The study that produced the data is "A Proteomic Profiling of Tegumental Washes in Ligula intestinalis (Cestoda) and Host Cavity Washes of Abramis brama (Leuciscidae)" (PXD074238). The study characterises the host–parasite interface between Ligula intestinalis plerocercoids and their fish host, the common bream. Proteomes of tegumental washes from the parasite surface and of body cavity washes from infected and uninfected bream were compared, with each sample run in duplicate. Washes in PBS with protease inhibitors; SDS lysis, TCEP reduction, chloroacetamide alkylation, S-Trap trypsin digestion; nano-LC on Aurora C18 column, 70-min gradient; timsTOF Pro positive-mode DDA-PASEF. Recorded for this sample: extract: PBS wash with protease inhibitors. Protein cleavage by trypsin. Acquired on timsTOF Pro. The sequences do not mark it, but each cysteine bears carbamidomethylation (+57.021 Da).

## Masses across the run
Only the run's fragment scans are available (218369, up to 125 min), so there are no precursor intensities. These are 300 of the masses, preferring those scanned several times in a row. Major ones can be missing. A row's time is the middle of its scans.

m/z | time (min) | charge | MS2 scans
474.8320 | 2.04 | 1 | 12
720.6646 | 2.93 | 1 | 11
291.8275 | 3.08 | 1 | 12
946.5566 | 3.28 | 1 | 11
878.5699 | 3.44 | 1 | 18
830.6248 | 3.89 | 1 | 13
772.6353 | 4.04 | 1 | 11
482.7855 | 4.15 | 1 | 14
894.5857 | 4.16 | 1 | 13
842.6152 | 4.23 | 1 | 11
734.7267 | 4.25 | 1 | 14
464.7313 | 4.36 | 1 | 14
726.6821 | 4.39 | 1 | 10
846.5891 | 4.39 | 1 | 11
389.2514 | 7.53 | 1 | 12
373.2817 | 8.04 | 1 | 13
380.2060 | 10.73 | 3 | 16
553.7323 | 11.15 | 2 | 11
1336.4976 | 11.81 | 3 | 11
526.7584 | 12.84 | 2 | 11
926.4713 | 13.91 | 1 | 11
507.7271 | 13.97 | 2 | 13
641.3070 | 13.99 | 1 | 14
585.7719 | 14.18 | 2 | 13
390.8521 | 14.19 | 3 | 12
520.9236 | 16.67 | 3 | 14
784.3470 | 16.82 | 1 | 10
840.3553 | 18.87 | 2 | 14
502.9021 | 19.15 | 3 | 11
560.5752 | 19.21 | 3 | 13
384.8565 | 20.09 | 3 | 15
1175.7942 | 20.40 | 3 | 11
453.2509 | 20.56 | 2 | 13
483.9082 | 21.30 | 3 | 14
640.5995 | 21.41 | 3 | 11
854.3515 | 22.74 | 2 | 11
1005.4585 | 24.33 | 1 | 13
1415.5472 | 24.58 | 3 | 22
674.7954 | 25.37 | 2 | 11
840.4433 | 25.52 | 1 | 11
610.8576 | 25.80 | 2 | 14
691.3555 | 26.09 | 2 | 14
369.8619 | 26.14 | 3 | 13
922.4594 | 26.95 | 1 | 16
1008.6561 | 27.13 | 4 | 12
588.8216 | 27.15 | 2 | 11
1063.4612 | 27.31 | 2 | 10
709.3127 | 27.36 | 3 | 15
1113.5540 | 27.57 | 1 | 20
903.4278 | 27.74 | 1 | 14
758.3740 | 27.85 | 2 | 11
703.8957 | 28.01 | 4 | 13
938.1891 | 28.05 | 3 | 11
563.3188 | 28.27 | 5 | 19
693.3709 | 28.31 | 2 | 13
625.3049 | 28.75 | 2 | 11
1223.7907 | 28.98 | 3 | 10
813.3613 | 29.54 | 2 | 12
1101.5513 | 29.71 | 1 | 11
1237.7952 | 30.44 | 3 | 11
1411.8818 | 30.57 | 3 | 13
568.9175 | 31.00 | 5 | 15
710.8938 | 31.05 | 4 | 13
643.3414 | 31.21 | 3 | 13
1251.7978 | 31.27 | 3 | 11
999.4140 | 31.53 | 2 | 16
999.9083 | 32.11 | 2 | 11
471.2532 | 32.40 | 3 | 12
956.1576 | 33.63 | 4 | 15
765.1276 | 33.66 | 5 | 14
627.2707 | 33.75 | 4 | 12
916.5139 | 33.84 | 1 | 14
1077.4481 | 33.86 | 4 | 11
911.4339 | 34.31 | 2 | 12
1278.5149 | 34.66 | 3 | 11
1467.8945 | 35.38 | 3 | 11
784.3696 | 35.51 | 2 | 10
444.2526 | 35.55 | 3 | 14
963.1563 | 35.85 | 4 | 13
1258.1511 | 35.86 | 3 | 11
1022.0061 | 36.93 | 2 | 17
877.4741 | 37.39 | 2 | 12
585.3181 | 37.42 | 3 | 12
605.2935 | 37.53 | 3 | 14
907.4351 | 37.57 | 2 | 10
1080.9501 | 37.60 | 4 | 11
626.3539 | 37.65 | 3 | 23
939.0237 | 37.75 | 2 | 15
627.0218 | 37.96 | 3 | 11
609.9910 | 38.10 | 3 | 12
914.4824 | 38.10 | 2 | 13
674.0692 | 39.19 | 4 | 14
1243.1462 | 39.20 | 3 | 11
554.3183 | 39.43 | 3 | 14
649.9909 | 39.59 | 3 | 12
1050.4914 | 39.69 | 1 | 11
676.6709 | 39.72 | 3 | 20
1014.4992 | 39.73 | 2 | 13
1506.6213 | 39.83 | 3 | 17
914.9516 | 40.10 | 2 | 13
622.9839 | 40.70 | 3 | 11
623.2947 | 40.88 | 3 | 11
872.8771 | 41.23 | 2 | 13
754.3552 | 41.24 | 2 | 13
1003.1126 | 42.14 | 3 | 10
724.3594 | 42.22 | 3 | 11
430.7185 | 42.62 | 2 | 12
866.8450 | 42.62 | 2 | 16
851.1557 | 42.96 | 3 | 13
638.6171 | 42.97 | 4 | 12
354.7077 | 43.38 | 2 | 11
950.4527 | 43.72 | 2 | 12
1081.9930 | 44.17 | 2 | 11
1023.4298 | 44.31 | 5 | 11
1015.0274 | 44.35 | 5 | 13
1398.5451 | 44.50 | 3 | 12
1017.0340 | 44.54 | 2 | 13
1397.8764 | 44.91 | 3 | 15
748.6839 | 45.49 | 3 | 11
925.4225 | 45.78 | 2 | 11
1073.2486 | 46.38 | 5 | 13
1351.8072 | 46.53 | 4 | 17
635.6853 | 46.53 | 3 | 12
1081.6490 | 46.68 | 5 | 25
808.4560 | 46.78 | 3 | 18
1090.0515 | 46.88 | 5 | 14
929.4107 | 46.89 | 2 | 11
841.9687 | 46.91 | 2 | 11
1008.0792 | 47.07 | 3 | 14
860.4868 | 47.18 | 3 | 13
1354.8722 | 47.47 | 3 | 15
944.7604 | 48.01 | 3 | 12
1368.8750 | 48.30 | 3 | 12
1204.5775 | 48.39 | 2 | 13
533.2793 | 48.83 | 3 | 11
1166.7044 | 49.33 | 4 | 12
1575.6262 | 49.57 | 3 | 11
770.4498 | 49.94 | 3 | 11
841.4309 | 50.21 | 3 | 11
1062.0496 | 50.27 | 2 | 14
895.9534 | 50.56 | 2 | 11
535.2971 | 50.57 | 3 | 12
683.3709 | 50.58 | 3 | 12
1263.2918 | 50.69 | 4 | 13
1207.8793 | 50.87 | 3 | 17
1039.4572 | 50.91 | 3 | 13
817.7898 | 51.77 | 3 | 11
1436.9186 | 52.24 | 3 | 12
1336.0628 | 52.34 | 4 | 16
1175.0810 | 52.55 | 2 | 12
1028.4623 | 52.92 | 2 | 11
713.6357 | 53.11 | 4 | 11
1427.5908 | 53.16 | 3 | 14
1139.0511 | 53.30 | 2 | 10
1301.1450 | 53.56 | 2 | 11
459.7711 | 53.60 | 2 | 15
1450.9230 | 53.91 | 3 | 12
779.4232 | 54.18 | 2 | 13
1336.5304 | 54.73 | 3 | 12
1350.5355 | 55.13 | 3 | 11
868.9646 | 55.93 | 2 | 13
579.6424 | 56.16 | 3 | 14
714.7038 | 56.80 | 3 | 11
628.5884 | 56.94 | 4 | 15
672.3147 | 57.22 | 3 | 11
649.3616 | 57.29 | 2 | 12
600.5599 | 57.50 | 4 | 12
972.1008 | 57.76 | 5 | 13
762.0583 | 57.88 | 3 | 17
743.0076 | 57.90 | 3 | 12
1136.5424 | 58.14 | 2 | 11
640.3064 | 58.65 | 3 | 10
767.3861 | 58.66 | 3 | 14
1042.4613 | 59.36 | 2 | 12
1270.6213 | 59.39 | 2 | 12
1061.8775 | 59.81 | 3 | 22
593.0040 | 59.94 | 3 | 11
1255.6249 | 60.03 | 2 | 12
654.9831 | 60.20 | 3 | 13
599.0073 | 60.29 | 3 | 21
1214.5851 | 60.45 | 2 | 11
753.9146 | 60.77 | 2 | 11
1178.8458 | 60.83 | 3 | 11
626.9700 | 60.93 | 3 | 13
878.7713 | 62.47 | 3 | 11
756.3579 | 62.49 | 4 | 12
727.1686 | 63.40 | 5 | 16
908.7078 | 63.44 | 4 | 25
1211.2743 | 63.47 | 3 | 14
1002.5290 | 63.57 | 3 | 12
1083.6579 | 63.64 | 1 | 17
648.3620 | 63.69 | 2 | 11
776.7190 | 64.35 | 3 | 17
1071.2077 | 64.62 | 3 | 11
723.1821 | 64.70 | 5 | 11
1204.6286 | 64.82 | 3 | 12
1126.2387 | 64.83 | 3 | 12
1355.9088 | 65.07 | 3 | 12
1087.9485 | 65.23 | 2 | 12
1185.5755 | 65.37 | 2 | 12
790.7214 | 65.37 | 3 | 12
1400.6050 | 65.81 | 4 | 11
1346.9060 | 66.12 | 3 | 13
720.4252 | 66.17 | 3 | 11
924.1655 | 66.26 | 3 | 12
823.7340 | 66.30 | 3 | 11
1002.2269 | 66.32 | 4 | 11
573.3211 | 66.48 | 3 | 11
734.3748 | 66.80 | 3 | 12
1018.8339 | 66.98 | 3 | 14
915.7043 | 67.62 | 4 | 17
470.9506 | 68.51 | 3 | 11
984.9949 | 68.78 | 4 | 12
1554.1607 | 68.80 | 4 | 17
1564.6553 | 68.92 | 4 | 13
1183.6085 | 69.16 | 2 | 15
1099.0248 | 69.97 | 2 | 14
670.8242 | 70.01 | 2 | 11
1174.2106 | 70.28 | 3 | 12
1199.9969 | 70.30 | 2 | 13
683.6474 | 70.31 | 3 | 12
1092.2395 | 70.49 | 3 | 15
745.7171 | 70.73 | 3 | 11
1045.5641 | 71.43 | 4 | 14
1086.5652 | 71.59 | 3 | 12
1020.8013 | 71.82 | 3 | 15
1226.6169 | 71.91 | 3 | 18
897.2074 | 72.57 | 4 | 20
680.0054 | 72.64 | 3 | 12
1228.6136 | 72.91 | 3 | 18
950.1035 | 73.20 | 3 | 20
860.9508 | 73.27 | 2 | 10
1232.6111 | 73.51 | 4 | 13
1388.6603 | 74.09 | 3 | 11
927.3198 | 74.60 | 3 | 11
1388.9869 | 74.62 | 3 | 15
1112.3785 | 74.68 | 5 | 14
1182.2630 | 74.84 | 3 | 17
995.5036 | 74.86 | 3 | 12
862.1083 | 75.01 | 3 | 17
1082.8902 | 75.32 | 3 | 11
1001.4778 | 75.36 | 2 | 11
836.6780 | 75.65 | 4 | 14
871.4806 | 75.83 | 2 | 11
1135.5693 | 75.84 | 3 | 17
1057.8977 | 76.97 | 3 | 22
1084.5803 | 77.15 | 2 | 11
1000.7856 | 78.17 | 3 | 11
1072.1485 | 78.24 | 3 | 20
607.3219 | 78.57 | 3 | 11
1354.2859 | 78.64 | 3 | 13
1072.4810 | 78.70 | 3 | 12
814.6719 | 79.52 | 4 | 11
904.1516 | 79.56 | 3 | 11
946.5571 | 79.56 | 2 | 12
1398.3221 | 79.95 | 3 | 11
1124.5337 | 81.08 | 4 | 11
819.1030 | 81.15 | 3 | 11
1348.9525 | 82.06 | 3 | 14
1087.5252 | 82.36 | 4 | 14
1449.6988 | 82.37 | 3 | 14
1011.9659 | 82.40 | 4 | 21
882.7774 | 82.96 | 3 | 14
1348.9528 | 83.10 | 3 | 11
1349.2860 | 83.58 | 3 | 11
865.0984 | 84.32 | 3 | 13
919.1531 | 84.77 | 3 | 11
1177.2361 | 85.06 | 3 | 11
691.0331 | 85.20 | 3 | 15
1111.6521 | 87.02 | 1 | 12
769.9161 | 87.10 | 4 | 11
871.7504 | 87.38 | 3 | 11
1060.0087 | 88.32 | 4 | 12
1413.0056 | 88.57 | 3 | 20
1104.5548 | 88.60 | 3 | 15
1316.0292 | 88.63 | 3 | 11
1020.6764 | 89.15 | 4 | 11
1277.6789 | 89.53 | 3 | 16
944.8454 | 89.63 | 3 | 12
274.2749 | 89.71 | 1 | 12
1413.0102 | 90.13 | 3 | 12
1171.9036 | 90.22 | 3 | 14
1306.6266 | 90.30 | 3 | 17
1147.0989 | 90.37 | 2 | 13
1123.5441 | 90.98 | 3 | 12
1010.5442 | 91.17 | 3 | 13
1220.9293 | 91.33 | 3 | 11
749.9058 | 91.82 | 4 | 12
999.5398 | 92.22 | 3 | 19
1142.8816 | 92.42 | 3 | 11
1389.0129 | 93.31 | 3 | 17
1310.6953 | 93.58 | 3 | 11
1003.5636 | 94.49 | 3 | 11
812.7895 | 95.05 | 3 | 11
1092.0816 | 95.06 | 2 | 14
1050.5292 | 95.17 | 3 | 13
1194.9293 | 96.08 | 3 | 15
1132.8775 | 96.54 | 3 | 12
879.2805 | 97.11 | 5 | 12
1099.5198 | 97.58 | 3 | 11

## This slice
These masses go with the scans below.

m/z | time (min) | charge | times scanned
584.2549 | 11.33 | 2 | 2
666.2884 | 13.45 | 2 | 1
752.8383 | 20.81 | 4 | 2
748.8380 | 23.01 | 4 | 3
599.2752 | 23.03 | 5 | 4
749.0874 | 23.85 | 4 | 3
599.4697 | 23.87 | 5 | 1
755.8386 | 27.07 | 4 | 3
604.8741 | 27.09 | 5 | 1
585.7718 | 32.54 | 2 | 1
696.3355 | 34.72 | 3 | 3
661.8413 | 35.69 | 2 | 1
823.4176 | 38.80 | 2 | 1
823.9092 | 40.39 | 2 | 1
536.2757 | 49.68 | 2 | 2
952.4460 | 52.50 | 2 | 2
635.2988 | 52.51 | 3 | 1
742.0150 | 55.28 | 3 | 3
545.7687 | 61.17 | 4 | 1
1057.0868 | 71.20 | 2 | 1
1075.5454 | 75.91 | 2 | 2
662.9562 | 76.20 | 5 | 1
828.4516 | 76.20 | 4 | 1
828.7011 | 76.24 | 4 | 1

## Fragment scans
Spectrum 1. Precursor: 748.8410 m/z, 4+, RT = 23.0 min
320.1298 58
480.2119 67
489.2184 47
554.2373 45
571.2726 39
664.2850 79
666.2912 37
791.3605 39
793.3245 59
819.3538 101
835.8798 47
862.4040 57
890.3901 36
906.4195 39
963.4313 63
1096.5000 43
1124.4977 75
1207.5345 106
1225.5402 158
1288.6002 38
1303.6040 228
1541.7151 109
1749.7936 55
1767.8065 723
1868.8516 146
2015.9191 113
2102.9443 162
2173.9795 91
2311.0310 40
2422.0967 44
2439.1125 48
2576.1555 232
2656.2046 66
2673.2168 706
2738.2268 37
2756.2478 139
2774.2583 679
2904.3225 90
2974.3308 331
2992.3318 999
Leading candidate: SMTPHQHASFTPETHPDKGLESNQCR
Confidence: 99%
Close rivals: none
Peak labels:
p 2992.3318
y15 1767.8065
y23 2673.2168
y24 2774.2583
y22 2576.1555
y11 1303.6040
y18 2102.9443
b11 1225.5402
y16 1868.8516
y24-H2O 2756.2478
y17 2015.9191
y13 1541.7151
b11-H2O 1207.5345
b7 819.3538
y19 2173.9795
y5 664.2850
b10 1124.4977
b9-H2O++ 480.2119
y23-NH3 2656.2046
y8 963.4313
y6 793.3245
b3 320.1298
y15-H2O 1749.7936
y21 2439.1125
b9++ 489.2184
y14++ 835.8798
b5 554.2373
y21-NH3 2422.0967
a10 1096.5000
y20 2311.0310
a7 791.3605
y7 906.4195
internal-PHQHA 571.2726
y22++ 1288.6002
b8 890.3901

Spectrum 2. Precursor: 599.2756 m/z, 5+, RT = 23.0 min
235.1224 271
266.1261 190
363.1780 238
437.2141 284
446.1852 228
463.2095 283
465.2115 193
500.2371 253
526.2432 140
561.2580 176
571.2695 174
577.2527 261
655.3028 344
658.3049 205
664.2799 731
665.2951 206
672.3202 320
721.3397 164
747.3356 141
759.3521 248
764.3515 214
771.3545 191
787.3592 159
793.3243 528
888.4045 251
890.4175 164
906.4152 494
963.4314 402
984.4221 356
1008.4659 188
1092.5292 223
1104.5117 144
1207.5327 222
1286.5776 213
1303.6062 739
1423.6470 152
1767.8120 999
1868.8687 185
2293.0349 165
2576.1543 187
The same neutral mass as scan 1, in a different charge state and at about the same time. The peaks in common include scan 1's y5, y6, y7, y8, y11, y15, y16 and y22.
Leading candidate: SMTPHQHASFTPETHPDKGLESNQCR
Confidence: 90%
Close rivals: none
Peak labels:
y15 1767.8120
y11 1303.6062
y5 664.2799
y6 793.3243
y7 906.4152
y8 963.4314
y3 463.2095
y4 577.2527
internal-PHQH 500.2371
y7-H2O 888.4045
internal-PHQ 363.1780
y3-NH3 446.1852
b11-H2O 1207.5327
y11-NH3 1286.5776
internal-PHQHAS 658.3049
internal-PETH 465.2115
y13++ 771.3545
internal-HQ 266.1261
y17++ 1008.4659
y22 2576.1543
y16 1868.8687
internal-PHQHA 571.2695
y20-H2O 2293.0349
y12-NH3 1423.6470

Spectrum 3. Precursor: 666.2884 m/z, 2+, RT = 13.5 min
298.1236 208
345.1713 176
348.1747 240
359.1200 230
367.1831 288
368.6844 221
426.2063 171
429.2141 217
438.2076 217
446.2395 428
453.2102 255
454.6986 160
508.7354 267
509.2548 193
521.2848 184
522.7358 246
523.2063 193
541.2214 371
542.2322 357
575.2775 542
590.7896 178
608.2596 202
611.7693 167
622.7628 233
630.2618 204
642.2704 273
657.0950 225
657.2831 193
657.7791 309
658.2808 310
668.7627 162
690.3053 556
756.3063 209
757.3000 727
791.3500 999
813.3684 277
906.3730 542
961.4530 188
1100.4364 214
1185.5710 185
Leading candidate: [Gln->pyro-Glu]-QEGKDTDEVDGR
Confidence: 99%
Close rivals: none
Peak labels:
y7 791.3500
b7 757.3000
y6 690.3053
y5 575.2775
y8 906.3730
y4 446.2395
b5 541.2214
p-NH3++ M+1 658.2808
p-NH3++ 657.7791
b6 642.2704
y9-H2O++ 508.7354
y4-NH3 429.2141
b10 1100.4364
b5-H2O 523.2063
p-H2O++ 657.2831

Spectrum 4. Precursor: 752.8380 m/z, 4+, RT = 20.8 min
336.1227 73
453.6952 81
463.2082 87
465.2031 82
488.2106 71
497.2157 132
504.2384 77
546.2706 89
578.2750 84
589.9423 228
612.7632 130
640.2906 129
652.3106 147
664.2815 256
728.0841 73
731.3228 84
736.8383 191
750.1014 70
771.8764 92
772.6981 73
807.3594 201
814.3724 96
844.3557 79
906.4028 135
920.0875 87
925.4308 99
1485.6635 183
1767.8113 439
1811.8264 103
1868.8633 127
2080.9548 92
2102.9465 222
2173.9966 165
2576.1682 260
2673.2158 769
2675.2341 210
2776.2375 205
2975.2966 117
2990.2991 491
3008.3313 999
Compared with scan 2, the neutral mass is about 15.98 Da heavier. Shared peaks include that scan's y3, y5, y15, y16 and y22.
Leading candidate: SM[Oxidation]TPHQHASFTPETHPDKGLESNQCR
Confidence: 99%
Close rivals: none
Peak labels:
p 3008.3313
y23 2673.2158
y15 1767.8113
y22 2576.1682
y5 664.2815
y15+++ 589.9423
b19 2102.9465
p-CH4SO++++ 736.8383
y19 2173.9966
y11++ 652.3106
b8 906.4028
b9++ 497.2157
b11-NH3++ 612.7632
y16 1868.8633
y24+++ 925.4308
y9++ 546.2706
y3 463.2082
b8++ 453.6952
b15-H2O++ 844.3557
b3 336.1227
b9-H2O++ 488.2106

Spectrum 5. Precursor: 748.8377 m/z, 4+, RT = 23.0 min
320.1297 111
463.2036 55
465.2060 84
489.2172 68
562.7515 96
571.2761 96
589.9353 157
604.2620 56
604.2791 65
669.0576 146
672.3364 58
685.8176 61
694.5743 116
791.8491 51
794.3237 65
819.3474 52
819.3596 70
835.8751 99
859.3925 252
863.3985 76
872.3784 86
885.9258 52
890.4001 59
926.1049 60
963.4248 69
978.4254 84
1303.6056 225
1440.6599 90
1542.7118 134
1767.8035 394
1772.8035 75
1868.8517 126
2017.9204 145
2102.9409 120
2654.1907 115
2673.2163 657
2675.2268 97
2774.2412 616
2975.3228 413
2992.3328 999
The same precursor as scan 1 and at about the same time. Recurring here: scan 1's y8, y11, y14++, y15, y16, y18, y23 and y24.
Leading candidate: SMTPHQHASFTPETHPDKGLESNQCR
Confidence: 99%
Close rivals: none
Peak labels:
p 2992.3328
y23 2673.2163
y24 2774.2412
y15 1767.8035
y22+++ 859.3925
y11 1303.6056
y15+++ 589.9353
y23++++ 669.0576
y16 1868.8517
y18 2102.9409
b3 320.1297
y14++ 835.8751
internal-PHQHA 571.2761
b10++ 562.7515
y12 1440.6599
b8-H2O 872.3784
internal-PETH 465.2060
b7 819.3596
y8 963.4248
b9++ 489.2172
b8 890.4001
b11-H2O++ 604.2620
y3 463.2036

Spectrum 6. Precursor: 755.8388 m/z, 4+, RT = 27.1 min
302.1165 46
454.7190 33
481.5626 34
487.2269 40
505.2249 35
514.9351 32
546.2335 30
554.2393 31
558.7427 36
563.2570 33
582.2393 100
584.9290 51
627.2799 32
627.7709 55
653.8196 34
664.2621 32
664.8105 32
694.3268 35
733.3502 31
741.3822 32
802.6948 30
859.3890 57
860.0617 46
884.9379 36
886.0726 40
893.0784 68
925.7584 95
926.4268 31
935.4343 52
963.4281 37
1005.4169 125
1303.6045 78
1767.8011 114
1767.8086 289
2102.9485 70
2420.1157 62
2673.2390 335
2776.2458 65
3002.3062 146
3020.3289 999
Leading candidate: unknown

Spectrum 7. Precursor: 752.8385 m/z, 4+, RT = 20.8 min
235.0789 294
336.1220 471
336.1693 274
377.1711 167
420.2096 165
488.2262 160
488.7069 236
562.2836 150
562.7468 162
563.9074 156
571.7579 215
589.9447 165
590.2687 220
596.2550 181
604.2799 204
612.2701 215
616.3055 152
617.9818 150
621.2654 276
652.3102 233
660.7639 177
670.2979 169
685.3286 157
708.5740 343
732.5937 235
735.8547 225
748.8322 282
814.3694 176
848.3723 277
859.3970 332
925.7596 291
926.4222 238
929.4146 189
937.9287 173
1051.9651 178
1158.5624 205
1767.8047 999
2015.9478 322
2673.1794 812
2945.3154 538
Same precursor as scan 4 and at about the same time. Shared peaks include scan 4's b3, y11++, y15, y15+++ and y23.
Leading candidate: SM[Oxidation]TPHQHASFTPETHPDKGLESNQCR
Confidence: 90%
Close rivals: none
Peak labels:
y15 1767.8047
y23 2673.1794
b3 336.1220
y22+++ 859.3970
y17 2015.9478
b2 235.0789
b11++ 621.2654
internal-TPH 336.1693
y16-NH3++ 926.4222
b9-NH3++ 488.7069
y11++ 652.3102
b11-H2O++ 612.2701
b19++ 1051.9651
y15+++ 589.9447

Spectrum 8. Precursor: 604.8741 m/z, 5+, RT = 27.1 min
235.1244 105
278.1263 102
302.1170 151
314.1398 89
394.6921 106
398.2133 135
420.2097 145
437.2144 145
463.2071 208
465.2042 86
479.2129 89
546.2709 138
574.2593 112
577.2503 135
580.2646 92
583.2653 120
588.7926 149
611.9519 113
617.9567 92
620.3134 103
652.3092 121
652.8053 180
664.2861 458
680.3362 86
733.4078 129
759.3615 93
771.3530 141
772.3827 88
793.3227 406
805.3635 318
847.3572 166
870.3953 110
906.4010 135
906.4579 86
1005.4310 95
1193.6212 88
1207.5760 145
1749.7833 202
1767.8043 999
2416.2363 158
Leading candidate: [Formyl]-SMTPHQHASFTPETHPDKGLESNQCR
Confidence: 35%
Close rivals: none of these (65%)
Peak labels:
y15 1767.8043
y5 664.2861
y6 793.3227
y3 463.2071
y15-H2O 1749.7833
y11++ M+1 652.8053
b7 847.3572
y13++ 771.3530
y9++ 546.2709
y4 577.2503
y7 906.4010
y11++ 652.3092
b9 1005.4310

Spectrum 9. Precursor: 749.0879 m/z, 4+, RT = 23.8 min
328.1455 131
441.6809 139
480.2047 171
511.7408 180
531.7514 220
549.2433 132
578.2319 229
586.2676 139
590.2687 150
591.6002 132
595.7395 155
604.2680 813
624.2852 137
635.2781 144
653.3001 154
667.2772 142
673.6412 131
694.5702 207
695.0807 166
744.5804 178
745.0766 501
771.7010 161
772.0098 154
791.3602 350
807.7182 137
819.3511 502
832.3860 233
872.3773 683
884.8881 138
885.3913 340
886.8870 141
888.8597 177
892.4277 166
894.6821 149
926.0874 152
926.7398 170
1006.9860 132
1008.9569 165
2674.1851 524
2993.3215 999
Leading candidate: no confident match

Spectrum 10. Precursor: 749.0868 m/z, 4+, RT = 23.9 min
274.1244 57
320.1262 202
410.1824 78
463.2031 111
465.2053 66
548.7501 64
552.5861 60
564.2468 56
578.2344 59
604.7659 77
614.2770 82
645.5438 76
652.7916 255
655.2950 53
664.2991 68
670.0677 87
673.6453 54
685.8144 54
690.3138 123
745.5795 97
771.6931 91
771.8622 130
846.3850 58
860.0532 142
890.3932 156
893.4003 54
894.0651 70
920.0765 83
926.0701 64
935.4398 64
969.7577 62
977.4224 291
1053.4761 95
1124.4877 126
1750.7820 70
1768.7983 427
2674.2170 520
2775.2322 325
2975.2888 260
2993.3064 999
Compared with scan 2, this peptide measures about 0.98 Da heavier. Shared peaks include that scan's y3. Shifted by that mass: scan 2's y4 to 578.2344, y15 to 1768.7983.
Leading candidate: SMTPHQHASFTPETHPDKGLESN[Deamidated]QCR
Confidence: 85%
Close rivals: SMTPHQHASFTPETHPDKGLESNQ[Deamidated]CR (5%)
Too few site-determining ions to place the modification firmly.
Peak labels (first sequence):
p 2993.3064
y23 2674.2170
y15 1768.7983
y24 2775.2322
b9 977.4224
y11++ 652.7916
b3 320.1262
b8 890.3932
y13++ 771.8622
b10 1124.4877
y3 463.2031
b7++ 410.1824
b11-NH3++ 604.7659
y15-H2O 1750.7820
b6-H2O 664.2991
internal-PETH 465.2053
y16++ 935.4398
y4 578.2344

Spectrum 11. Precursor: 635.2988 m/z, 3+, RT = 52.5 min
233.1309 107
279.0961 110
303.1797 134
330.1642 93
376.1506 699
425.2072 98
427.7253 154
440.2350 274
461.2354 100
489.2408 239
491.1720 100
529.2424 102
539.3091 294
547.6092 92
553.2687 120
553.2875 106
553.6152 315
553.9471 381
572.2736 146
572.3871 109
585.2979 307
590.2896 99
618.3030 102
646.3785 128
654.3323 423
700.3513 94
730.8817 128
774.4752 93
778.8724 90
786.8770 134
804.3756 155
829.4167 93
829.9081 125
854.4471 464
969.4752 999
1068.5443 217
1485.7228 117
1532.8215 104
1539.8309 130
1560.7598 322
Leading candidate: MDPYDLTVDSLDVHAGR
Confidence: 99%
Close rivals: none
Peak labels:
y9 969.4752
internal-DPY 376.1506
y8 854.4471
y6 654.3323
y14 1560.7598
y11++ 585.2979
y5 539.3091
y4 440.2350
y10 1068.5443
y8++ 427.7253
y3 303.1797
internal-YD 279.0961
y15++ 829.4167
internal-DLT 330.1642

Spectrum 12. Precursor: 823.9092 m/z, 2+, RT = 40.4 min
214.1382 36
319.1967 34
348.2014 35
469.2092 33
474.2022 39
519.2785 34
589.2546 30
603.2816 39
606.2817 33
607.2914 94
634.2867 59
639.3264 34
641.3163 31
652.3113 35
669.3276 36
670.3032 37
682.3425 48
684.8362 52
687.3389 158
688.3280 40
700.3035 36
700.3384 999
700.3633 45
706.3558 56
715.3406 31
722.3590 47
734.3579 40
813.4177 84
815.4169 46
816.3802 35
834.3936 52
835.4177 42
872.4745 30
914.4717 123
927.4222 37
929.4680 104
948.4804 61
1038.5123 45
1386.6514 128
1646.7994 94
Leading candidate: FLSN[Deamidated]GNVTIPGQQDR
Confidence: 75%
Close rivals: FLSNGN[Deamidated]VTIPGQQDR (10%); none of these (15%)
Too few site-determining ions to place the modification firmly.
Peak labels (first sequence):
y6 700.3384
y13 1386.6514
y8 914.4717
b9-H2O 929.4680
p 1646.7994
y7 813.4177
b6 634.2867
b8 834.3936
y13-H2O++ 684.8362
y5 603.2816
b8-H2O 816.3802
a6 606.2817
b7-H2O 715.3406
y12-H2O++ 641.3163

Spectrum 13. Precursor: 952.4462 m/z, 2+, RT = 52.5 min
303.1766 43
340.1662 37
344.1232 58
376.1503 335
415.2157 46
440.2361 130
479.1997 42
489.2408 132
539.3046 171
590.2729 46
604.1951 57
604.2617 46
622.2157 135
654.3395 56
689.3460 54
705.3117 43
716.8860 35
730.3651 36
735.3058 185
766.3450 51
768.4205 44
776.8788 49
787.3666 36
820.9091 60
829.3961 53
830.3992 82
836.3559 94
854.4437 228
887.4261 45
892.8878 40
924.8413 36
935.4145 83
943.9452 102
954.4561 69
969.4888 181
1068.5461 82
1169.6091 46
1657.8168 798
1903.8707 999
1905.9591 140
Same neutral mass as scan 11, at another charge and at about the same time. Recurring here: that scan's y3, y4, y5, y6, y8, y9 and y10.
Leading candidate: MDPYDLTVDSLDVHAGR
Confidence: 99%
Close rivals: none
Peak labels:
y15 1657.8168
internal-DPY 376.1503
y8 854.4437
b6 735.3058
y9 969.4888
y5 539.3046
b5 622.2157
y4 440.2361
p-NH3++ 943.9452
b7 836.3559
b8 935.4145
y10 1068.5461
y15-NH3++ 820.9091
b3 344.1232
y6 654.3395
internal-PYDLTV 689.3460
y11 1169.6091
internal-VDSL 415.2157
y3 303.1766

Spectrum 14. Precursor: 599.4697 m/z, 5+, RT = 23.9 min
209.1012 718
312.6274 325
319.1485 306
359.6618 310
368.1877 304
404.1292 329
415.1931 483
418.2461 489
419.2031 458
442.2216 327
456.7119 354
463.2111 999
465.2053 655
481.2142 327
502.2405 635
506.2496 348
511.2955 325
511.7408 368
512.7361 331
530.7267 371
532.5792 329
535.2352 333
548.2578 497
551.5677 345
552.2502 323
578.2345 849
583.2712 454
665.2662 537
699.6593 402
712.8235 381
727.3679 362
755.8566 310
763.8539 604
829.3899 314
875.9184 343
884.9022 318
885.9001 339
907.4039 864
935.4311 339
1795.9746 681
Same neutral mass as scan 10, in a different charge state and at about the same time. The peaks in common include scan 10's y3, y4 and y16++.
Leading candidate: SMTPHQHASFTPETHPDKGLESN[Deamidated]QCR
Confidence: 85%
Close rivals: none of these (15%)
Peak labels:
y3 463.2111
y7 907.4039
y4 578.2345
y5 665.2662
y12-NH3++ 712.8235
y16++ 935.4311
y12+++ 481.2142
y15++ 884.9022

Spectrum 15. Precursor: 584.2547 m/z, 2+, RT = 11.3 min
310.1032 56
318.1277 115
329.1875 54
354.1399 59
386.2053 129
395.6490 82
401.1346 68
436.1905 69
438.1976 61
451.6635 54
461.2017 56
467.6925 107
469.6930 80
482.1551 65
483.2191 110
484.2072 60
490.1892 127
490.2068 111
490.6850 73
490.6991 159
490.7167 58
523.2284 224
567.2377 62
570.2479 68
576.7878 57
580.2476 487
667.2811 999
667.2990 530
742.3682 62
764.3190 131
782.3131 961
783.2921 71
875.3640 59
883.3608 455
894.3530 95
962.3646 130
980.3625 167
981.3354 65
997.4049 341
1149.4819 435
Leading candidate: GLNTDSGSTCR
Confidence: 99%
Close rivals: none
Peak labels:
y6 667.2811
y7 782.3131
y5 580.2476
y8 883.3608
y9 997.4049
y4 523.2284
y9-NH3 980.3625
b4 386.2053
y2-NH3 318.1277
y9-H2O++ 490.2068
b5-H2O 483.2191
y9-NH3++ 490.6850
y3 436.1905
b6-H2O 570.2479
b5-NH3 484.2072

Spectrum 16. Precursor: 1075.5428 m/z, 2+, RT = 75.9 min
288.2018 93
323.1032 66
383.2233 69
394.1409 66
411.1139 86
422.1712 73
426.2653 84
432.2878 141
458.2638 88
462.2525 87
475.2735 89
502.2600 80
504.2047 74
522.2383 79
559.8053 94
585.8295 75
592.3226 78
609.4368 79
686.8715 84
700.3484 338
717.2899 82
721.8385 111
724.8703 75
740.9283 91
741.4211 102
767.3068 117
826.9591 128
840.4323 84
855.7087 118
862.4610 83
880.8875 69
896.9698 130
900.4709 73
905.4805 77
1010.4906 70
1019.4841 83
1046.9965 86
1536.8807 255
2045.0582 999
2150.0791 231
Leading candidate: no reliable match

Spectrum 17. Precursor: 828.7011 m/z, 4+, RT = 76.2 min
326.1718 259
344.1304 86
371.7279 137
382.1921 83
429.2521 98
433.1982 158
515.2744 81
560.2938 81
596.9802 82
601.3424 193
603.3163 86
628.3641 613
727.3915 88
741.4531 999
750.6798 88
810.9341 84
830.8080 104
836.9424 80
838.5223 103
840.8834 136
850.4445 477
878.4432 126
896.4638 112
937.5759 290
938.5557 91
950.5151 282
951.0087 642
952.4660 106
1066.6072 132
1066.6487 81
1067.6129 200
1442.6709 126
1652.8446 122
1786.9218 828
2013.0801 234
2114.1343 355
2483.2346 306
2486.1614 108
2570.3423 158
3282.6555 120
Leading candidate: KGELSIIPVEMTLLSPCLHMLPHLHFGLK as its M+1 isotope
Confidence: 90%
Close rivals: none
Peak labels:
b7 741.4531
y15 1786.9218
y16++ M+1 951.0087
b6 628.3641
y14++ 850.4445
y18 2114.1343
b9 937.5759
y16++ 950.5151
internal-PVE 326.1718
y17 2013.0801
b10 M+1 1067.6129
y5 601.3424
y22 2570.3423
b10 1066.6072
internal-LHM 382.1921
b5 515.2744

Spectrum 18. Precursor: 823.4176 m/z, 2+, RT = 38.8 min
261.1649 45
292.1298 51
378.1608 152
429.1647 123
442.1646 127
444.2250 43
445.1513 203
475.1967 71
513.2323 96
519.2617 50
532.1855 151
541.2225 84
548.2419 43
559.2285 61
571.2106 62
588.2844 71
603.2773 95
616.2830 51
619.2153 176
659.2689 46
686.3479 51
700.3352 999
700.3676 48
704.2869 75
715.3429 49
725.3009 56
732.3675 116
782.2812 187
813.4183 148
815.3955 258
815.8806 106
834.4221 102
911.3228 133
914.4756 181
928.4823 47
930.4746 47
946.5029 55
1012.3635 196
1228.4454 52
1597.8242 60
Leading candidate: FLSNGNVTIPGQQDR
Confidence: 90%
Close rivals: none
Peak labels:
y6 700.3352
b8-H2O 815.3955
y8 914.4756
y7 813.4183
b7 732.3675
y5 603.2773
b9 946.5029
b6-NH3 616.2830
b5 519.2617
b7-NH3 715.3429
b9-H2O 928.4823
b2 261.1649
b4-H2O 444.2250

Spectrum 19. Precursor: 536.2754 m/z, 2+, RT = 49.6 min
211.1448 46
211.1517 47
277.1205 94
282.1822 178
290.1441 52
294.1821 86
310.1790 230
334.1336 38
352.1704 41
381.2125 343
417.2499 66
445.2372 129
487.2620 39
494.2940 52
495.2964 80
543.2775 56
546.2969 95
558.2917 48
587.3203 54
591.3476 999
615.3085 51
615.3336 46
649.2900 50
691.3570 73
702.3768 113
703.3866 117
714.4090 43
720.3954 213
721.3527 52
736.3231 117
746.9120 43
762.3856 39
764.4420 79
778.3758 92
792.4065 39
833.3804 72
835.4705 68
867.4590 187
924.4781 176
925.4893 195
Leading candidate: FGFEPLAYK
Confidence: 99%
Close rivals: none
Peak labels:
y5 591.3476
y3 381.2125
y2 310.1790
y6 720.3954
y8 M+1 925.4893
y7 867.4590
internal-PLA 282.1822
y8 924.4781
y6-H2O 702.3768
internal-FE 277.1205
b6 691.3570
y4 494.2940
internal-PL 211.1448
b3 352.1704
b7 762.3856

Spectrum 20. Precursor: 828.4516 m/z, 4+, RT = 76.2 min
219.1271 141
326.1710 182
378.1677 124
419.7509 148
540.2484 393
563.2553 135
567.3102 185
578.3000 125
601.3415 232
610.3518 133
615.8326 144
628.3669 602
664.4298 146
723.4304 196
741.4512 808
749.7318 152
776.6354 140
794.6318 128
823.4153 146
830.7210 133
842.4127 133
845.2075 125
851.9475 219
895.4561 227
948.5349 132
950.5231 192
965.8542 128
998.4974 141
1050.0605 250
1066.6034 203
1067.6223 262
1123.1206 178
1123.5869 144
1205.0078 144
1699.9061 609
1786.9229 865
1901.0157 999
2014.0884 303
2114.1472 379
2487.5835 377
Leading candidate: KGELSIIPVEMTLLSPCLHMLPHLHFGLK
Confidence: 90%
Close rivals: none
Peak labels:
y15 1786.9229
b7 741.4512
y14 1699.9061
b6 628.3669
y18 2114.1472
y5 601.3415
b10 1066.6034
b7-H2O 723.4304
y16++ 950.5231
y14+++ 567.3102
internal-PVE 326.1710
b8++ 419.7509
b6-H2O 610.3518
y8 948.5349

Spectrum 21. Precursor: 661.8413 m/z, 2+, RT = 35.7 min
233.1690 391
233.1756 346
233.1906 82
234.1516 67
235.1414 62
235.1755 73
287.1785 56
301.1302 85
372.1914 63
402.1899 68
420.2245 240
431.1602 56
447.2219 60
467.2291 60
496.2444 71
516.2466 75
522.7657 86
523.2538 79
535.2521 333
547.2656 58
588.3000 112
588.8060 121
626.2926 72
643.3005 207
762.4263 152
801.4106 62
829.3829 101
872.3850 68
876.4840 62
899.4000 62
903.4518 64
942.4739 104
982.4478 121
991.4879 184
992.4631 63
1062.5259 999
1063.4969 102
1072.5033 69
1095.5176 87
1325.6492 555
Leading candidate: FIADNVKDWSK
Confidence: 99%
Close rivals: none
Peak labels:
y9 1062.5259
a2 233.1690
y4 535.2521
y3 420.2245
b6-NH3 643.3005
y8 991.4879
y6 762.4263
y10++ M+1 588.8060
y10++ 588.3000
y9-H2O++ 522.7657
y9-NH3++ 523.2538
y8++ 496.2444
b9-NH3 1072.5033
b8 903.4518
b4 447.2219

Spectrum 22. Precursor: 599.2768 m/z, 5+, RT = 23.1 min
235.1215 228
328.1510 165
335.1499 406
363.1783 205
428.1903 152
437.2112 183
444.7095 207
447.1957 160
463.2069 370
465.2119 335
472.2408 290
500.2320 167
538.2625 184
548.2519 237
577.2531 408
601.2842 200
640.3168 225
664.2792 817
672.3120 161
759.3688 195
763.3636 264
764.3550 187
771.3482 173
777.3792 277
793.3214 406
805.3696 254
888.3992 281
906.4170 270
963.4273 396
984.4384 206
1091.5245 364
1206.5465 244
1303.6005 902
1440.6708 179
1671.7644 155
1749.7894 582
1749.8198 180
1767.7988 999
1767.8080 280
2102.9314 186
The same precursor as scan 2 and at about the same time. The peaks in common include that scan's y4, y5, y6, y7, y8, y11, y13++ and y15.
Leading candidate: SMTPHQHASFTPETHPDKGLESNQCR
Confidence: 99%
Close rivals: none
Peak labels:
y11 1303.6005
y5 664.2792
y15-H2O 1749.7894
y4 577.2531
y6 793.3214
y2 335.1499
y8 963.4273
y3 463.2069
y9 1091.5245
y7-H2O 888.3992
y15 1767.8080
y7 906.4170
y10 1206.5465
y7-H2O++ 444.7095
internal-PHQ 363.1783
y18 2102.9314
y12 1440.6708
y13++ 771.3482
internal-PHQH 500.2320
internal-TPE 328.1510

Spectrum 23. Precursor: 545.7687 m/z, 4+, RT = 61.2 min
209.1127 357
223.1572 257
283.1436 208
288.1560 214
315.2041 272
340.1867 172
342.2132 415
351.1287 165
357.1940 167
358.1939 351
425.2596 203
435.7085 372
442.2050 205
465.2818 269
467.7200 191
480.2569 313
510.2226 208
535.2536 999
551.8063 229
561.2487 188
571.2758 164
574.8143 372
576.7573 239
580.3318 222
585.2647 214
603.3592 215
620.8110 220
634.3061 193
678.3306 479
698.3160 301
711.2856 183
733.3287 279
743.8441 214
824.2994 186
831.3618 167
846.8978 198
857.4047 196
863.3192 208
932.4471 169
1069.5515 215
Leading candidate: WGIIEVENVAHCEFAHLR
Confidence: 55%
Close rivals: none of these (45%)
Peak labels:
y8++ 535.2536
y12-NH3++ 733.3287
y3 425.2596
y14-H2O++ 846.8978
y7 932.4471
b3 357.1940

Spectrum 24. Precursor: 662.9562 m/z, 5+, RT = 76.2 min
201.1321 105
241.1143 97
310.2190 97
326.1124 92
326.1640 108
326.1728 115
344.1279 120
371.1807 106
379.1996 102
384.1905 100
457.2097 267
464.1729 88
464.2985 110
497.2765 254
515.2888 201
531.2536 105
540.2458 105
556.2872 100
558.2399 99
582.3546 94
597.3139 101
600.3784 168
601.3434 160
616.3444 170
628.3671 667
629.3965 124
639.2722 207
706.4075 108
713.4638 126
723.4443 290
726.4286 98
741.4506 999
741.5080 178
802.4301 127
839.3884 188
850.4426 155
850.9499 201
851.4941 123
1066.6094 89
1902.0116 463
Same neutral mass as scan 20, at another charge and at about the same time. Recurring here: that scan's b6, b7, b10 and y5.
Leading candidate: KGELSIIPVEMTLLSPCLHMLPHLHFGLK
Confidence: 90%
Close rivals: none
Peak labels:
b7 741.4506
b6 628.3671
b7-H2O 723.4443
internal-PVEM 457.2097
b5-H2O 497.2765
internal-PCLHM 639.2722
b5 515.2888
y14++ M+1 850.9499
y5 601.3434
y14++ 850.4426
y7 851.4941
internal-PVE 326.1728
b13++ 706.4075
b10 1066.6094

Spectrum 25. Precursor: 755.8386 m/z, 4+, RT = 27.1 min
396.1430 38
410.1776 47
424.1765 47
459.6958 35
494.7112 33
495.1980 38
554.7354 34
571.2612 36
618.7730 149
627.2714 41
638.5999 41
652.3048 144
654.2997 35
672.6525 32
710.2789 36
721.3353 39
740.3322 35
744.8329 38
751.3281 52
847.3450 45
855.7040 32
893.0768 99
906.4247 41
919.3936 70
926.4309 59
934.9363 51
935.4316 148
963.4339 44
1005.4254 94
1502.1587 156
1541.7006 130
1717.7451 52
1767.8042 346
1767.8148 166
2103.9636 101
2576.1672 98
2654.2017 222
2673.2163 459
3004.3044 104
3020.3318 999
Leading candidate: [Formyl]-SMTPHQHASFTPETHPDKGLESNQCR
Confidence: 35%
Close rivals: none of these (65%)
Peak labels:
p 3020.3318
y23 2673.2163
y15 1767.8042
y11++ 652.3048
y13 1541.7006
y22 2576.1672
b9 1005.4254
y16-NH3++ 926.4309
p-H2O++++ 751.3281
b15 1717.7451
y16++ 934.9363
b7++ 424.1765
b7 847.3450
y8 963.4339
b11++ 627.2714
y7 906.4247
b6 710.2789
b8++ 459.6958
b13++ 740.3322
y17+++ 672.6525

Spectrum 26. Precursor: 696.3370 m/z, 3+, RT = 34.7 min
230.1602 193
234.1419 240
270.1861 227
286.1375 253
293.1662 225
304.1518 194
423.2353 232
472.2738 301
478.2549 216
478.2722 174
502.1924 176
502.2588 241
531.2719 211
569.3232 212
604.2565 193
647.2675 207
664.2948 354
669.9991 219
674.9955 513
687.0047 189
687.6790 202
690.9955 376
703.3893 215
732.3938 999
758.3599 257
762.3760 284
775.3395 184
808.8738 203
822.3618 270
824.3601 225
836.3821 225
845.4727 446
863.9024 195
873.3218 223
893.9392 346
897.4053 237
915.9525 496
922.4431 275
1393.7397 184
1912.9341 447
Leading candidate: no confident match

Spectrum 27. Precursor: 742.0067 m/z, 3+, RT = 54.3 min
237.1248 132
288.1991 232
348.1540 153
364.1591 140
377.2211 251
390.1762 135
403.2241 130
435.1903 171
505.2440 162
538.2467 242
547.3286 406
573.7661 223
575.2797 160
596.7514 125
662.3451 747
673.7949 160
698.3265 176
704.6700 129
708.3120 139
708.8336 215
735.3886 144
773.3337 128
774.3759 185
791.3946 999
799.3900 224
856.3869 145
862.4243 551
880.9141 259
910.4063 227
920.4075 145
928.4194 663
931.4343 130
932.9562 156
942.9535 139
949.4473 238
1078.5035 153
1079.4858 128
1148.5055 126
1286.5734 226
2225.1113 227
Leading candidate: EREPWTEFAESAEDGLTTR
Confidence: 99%
Close rivals: none
Peak labels:
y7 791.3946
y6 662.3451
b7 928.4194
y8 862.4243
y5 547.3286
y3 377.2211
b8++ 538.2467
y9 949.4473
b7-H2O 910.4063
b9++ 573.7661
y7-NH3 774.3759
b5 698.3265
internal-FAES 435.1903
y11++ 575.2797
y10 1078.5035
internal-EFA 348.1540
b12-H2O++ 708.3120
y9-H2O 931.4343
b13-NH3++ 773.3337

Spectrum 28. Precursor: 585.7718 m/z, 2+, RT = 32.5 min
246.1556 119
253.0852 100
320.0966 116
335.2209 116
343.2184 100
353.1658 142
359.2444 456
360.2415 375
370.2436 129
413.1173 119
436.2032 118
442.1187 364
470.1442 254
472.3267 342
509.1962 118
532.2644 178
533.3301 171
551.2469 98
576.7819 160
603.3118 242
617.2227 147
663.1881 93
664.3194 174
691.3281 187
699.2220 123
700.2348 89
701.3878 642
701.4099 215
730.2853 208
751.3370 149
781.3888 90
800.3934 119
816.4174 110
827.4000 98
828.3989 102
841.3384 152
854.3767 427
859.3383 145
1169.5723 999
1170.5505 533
Leading candidate: [Gln->pyro-Glu]-QEGGDNDLLAR
Confidence: 99%
Close rivals: none
Peak labels:
y6 701.3878
y3 359.2444
y4 472.3267
b5 470.1442
b7 699.2220
y2 246.1556
y7 816.4174

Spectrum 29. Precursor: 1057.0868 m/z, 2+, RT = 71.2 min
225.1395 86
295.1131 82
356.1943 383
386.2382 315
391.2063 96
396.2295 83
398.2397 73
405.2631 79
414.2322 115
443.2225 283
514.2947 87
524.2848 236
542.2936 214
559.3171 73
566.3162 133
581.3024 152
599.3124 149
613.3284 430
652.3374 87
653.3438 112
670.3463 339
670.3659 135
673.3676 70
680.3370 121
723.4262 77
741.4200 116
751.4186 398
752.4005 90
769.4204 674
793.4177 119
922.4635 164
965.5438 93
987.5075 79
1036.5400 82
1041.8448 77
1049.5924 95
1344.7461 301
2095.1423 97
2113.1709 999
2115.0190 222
Leading candidate: AVGSVQAGVPVLLELN[Deamidated]GSVFR
Confidence: 75%
Close rivals: none of these (25%)
Peak labels:
p 2113.1709
b9 769.4204
b7 613.3284
b9-H2O 751.4186
internal-VQAG 356.1943
b8 670.3463
a5 386.2382
y12 1344.7461
b6-H2O 524.2848
b6 542.2936
y8 922.4635
y6 680.3370
y7 793.4177
a9 741.4200
b5 414.2322
b11 965.5438
b9-NH3 752.4005
a6 514.2947
b8-H2O 652.3374
b5-H2O 396.2295

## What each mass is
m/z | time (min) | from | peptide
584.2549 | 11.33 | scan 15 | GLNTDSGSTCR
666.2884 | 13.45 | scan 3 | [Gln->pyro-Glu]-QEGKDTDEVDGR
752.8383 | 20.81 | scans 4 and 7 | SM[Oxidation]TPHQHASFTPETHPDKGLESNQCR
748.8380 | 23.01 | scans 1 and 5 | SMTPHQHASFTPETHPDKGLESNQCR
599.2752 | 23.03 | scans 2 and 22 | SMTPHQHASFTPETHPDKGLESNQCR
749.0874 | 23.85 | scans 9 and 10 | SMTPHQHASFTPETHPDKGLESN[Deamidated]QCR (site uncertain)
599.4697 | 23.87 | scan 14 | SMTPHQHASFTPETHPDKGLESN[Deamidated]QCR
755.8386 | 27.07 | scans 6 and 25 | [Formyl]-SMTPHQHASFTPETHPDKGLESNQCR (only a guess)
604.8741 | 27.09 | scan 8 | [Formyl]-SMTPHQHASFTPETHPDKGLESNQCR (only a guess)
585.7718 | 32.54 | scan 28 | [Gln->pyro-Glu]-QEGGDNDLLAR
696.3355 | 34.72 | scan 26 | unknown
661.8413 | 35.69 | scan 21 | FIADNVKDWSK
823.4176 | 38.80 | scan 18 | FLSNGNVTIPGQQDR
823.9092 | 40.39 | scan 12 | FLSN[Deamidated]GNVTIPGQQDR (site uncertain)
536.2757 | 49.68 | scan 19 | FGFEPLAYK
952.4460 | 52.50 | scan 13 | MDPYDLTVDSLDVHAGR
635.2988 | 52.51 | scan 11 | MDPYDLTVDSLDVHAGR
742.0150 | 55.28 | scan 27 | EREPWTEFAESAEDGLTTR
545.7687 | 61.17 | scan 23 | WGIIEVENVAHCEFAHLR (uncertain)
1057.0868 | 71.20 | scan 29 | AVGSVQAGVPVLLELN[Deamidated]GSVFR (uncertain)
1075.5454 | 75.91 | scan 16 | unknown
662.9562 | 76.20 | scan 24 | KGELSIIPVEMTLLSPCLHMLPHLHFGLK
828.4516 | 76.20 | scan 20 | KGELSIIPVEMTLLSPCLHMLPHLHFGLK
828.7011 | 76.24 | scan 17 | KGELSIIPVEMTLLSPCLHMLPHLHFGLK as its M+1 isotope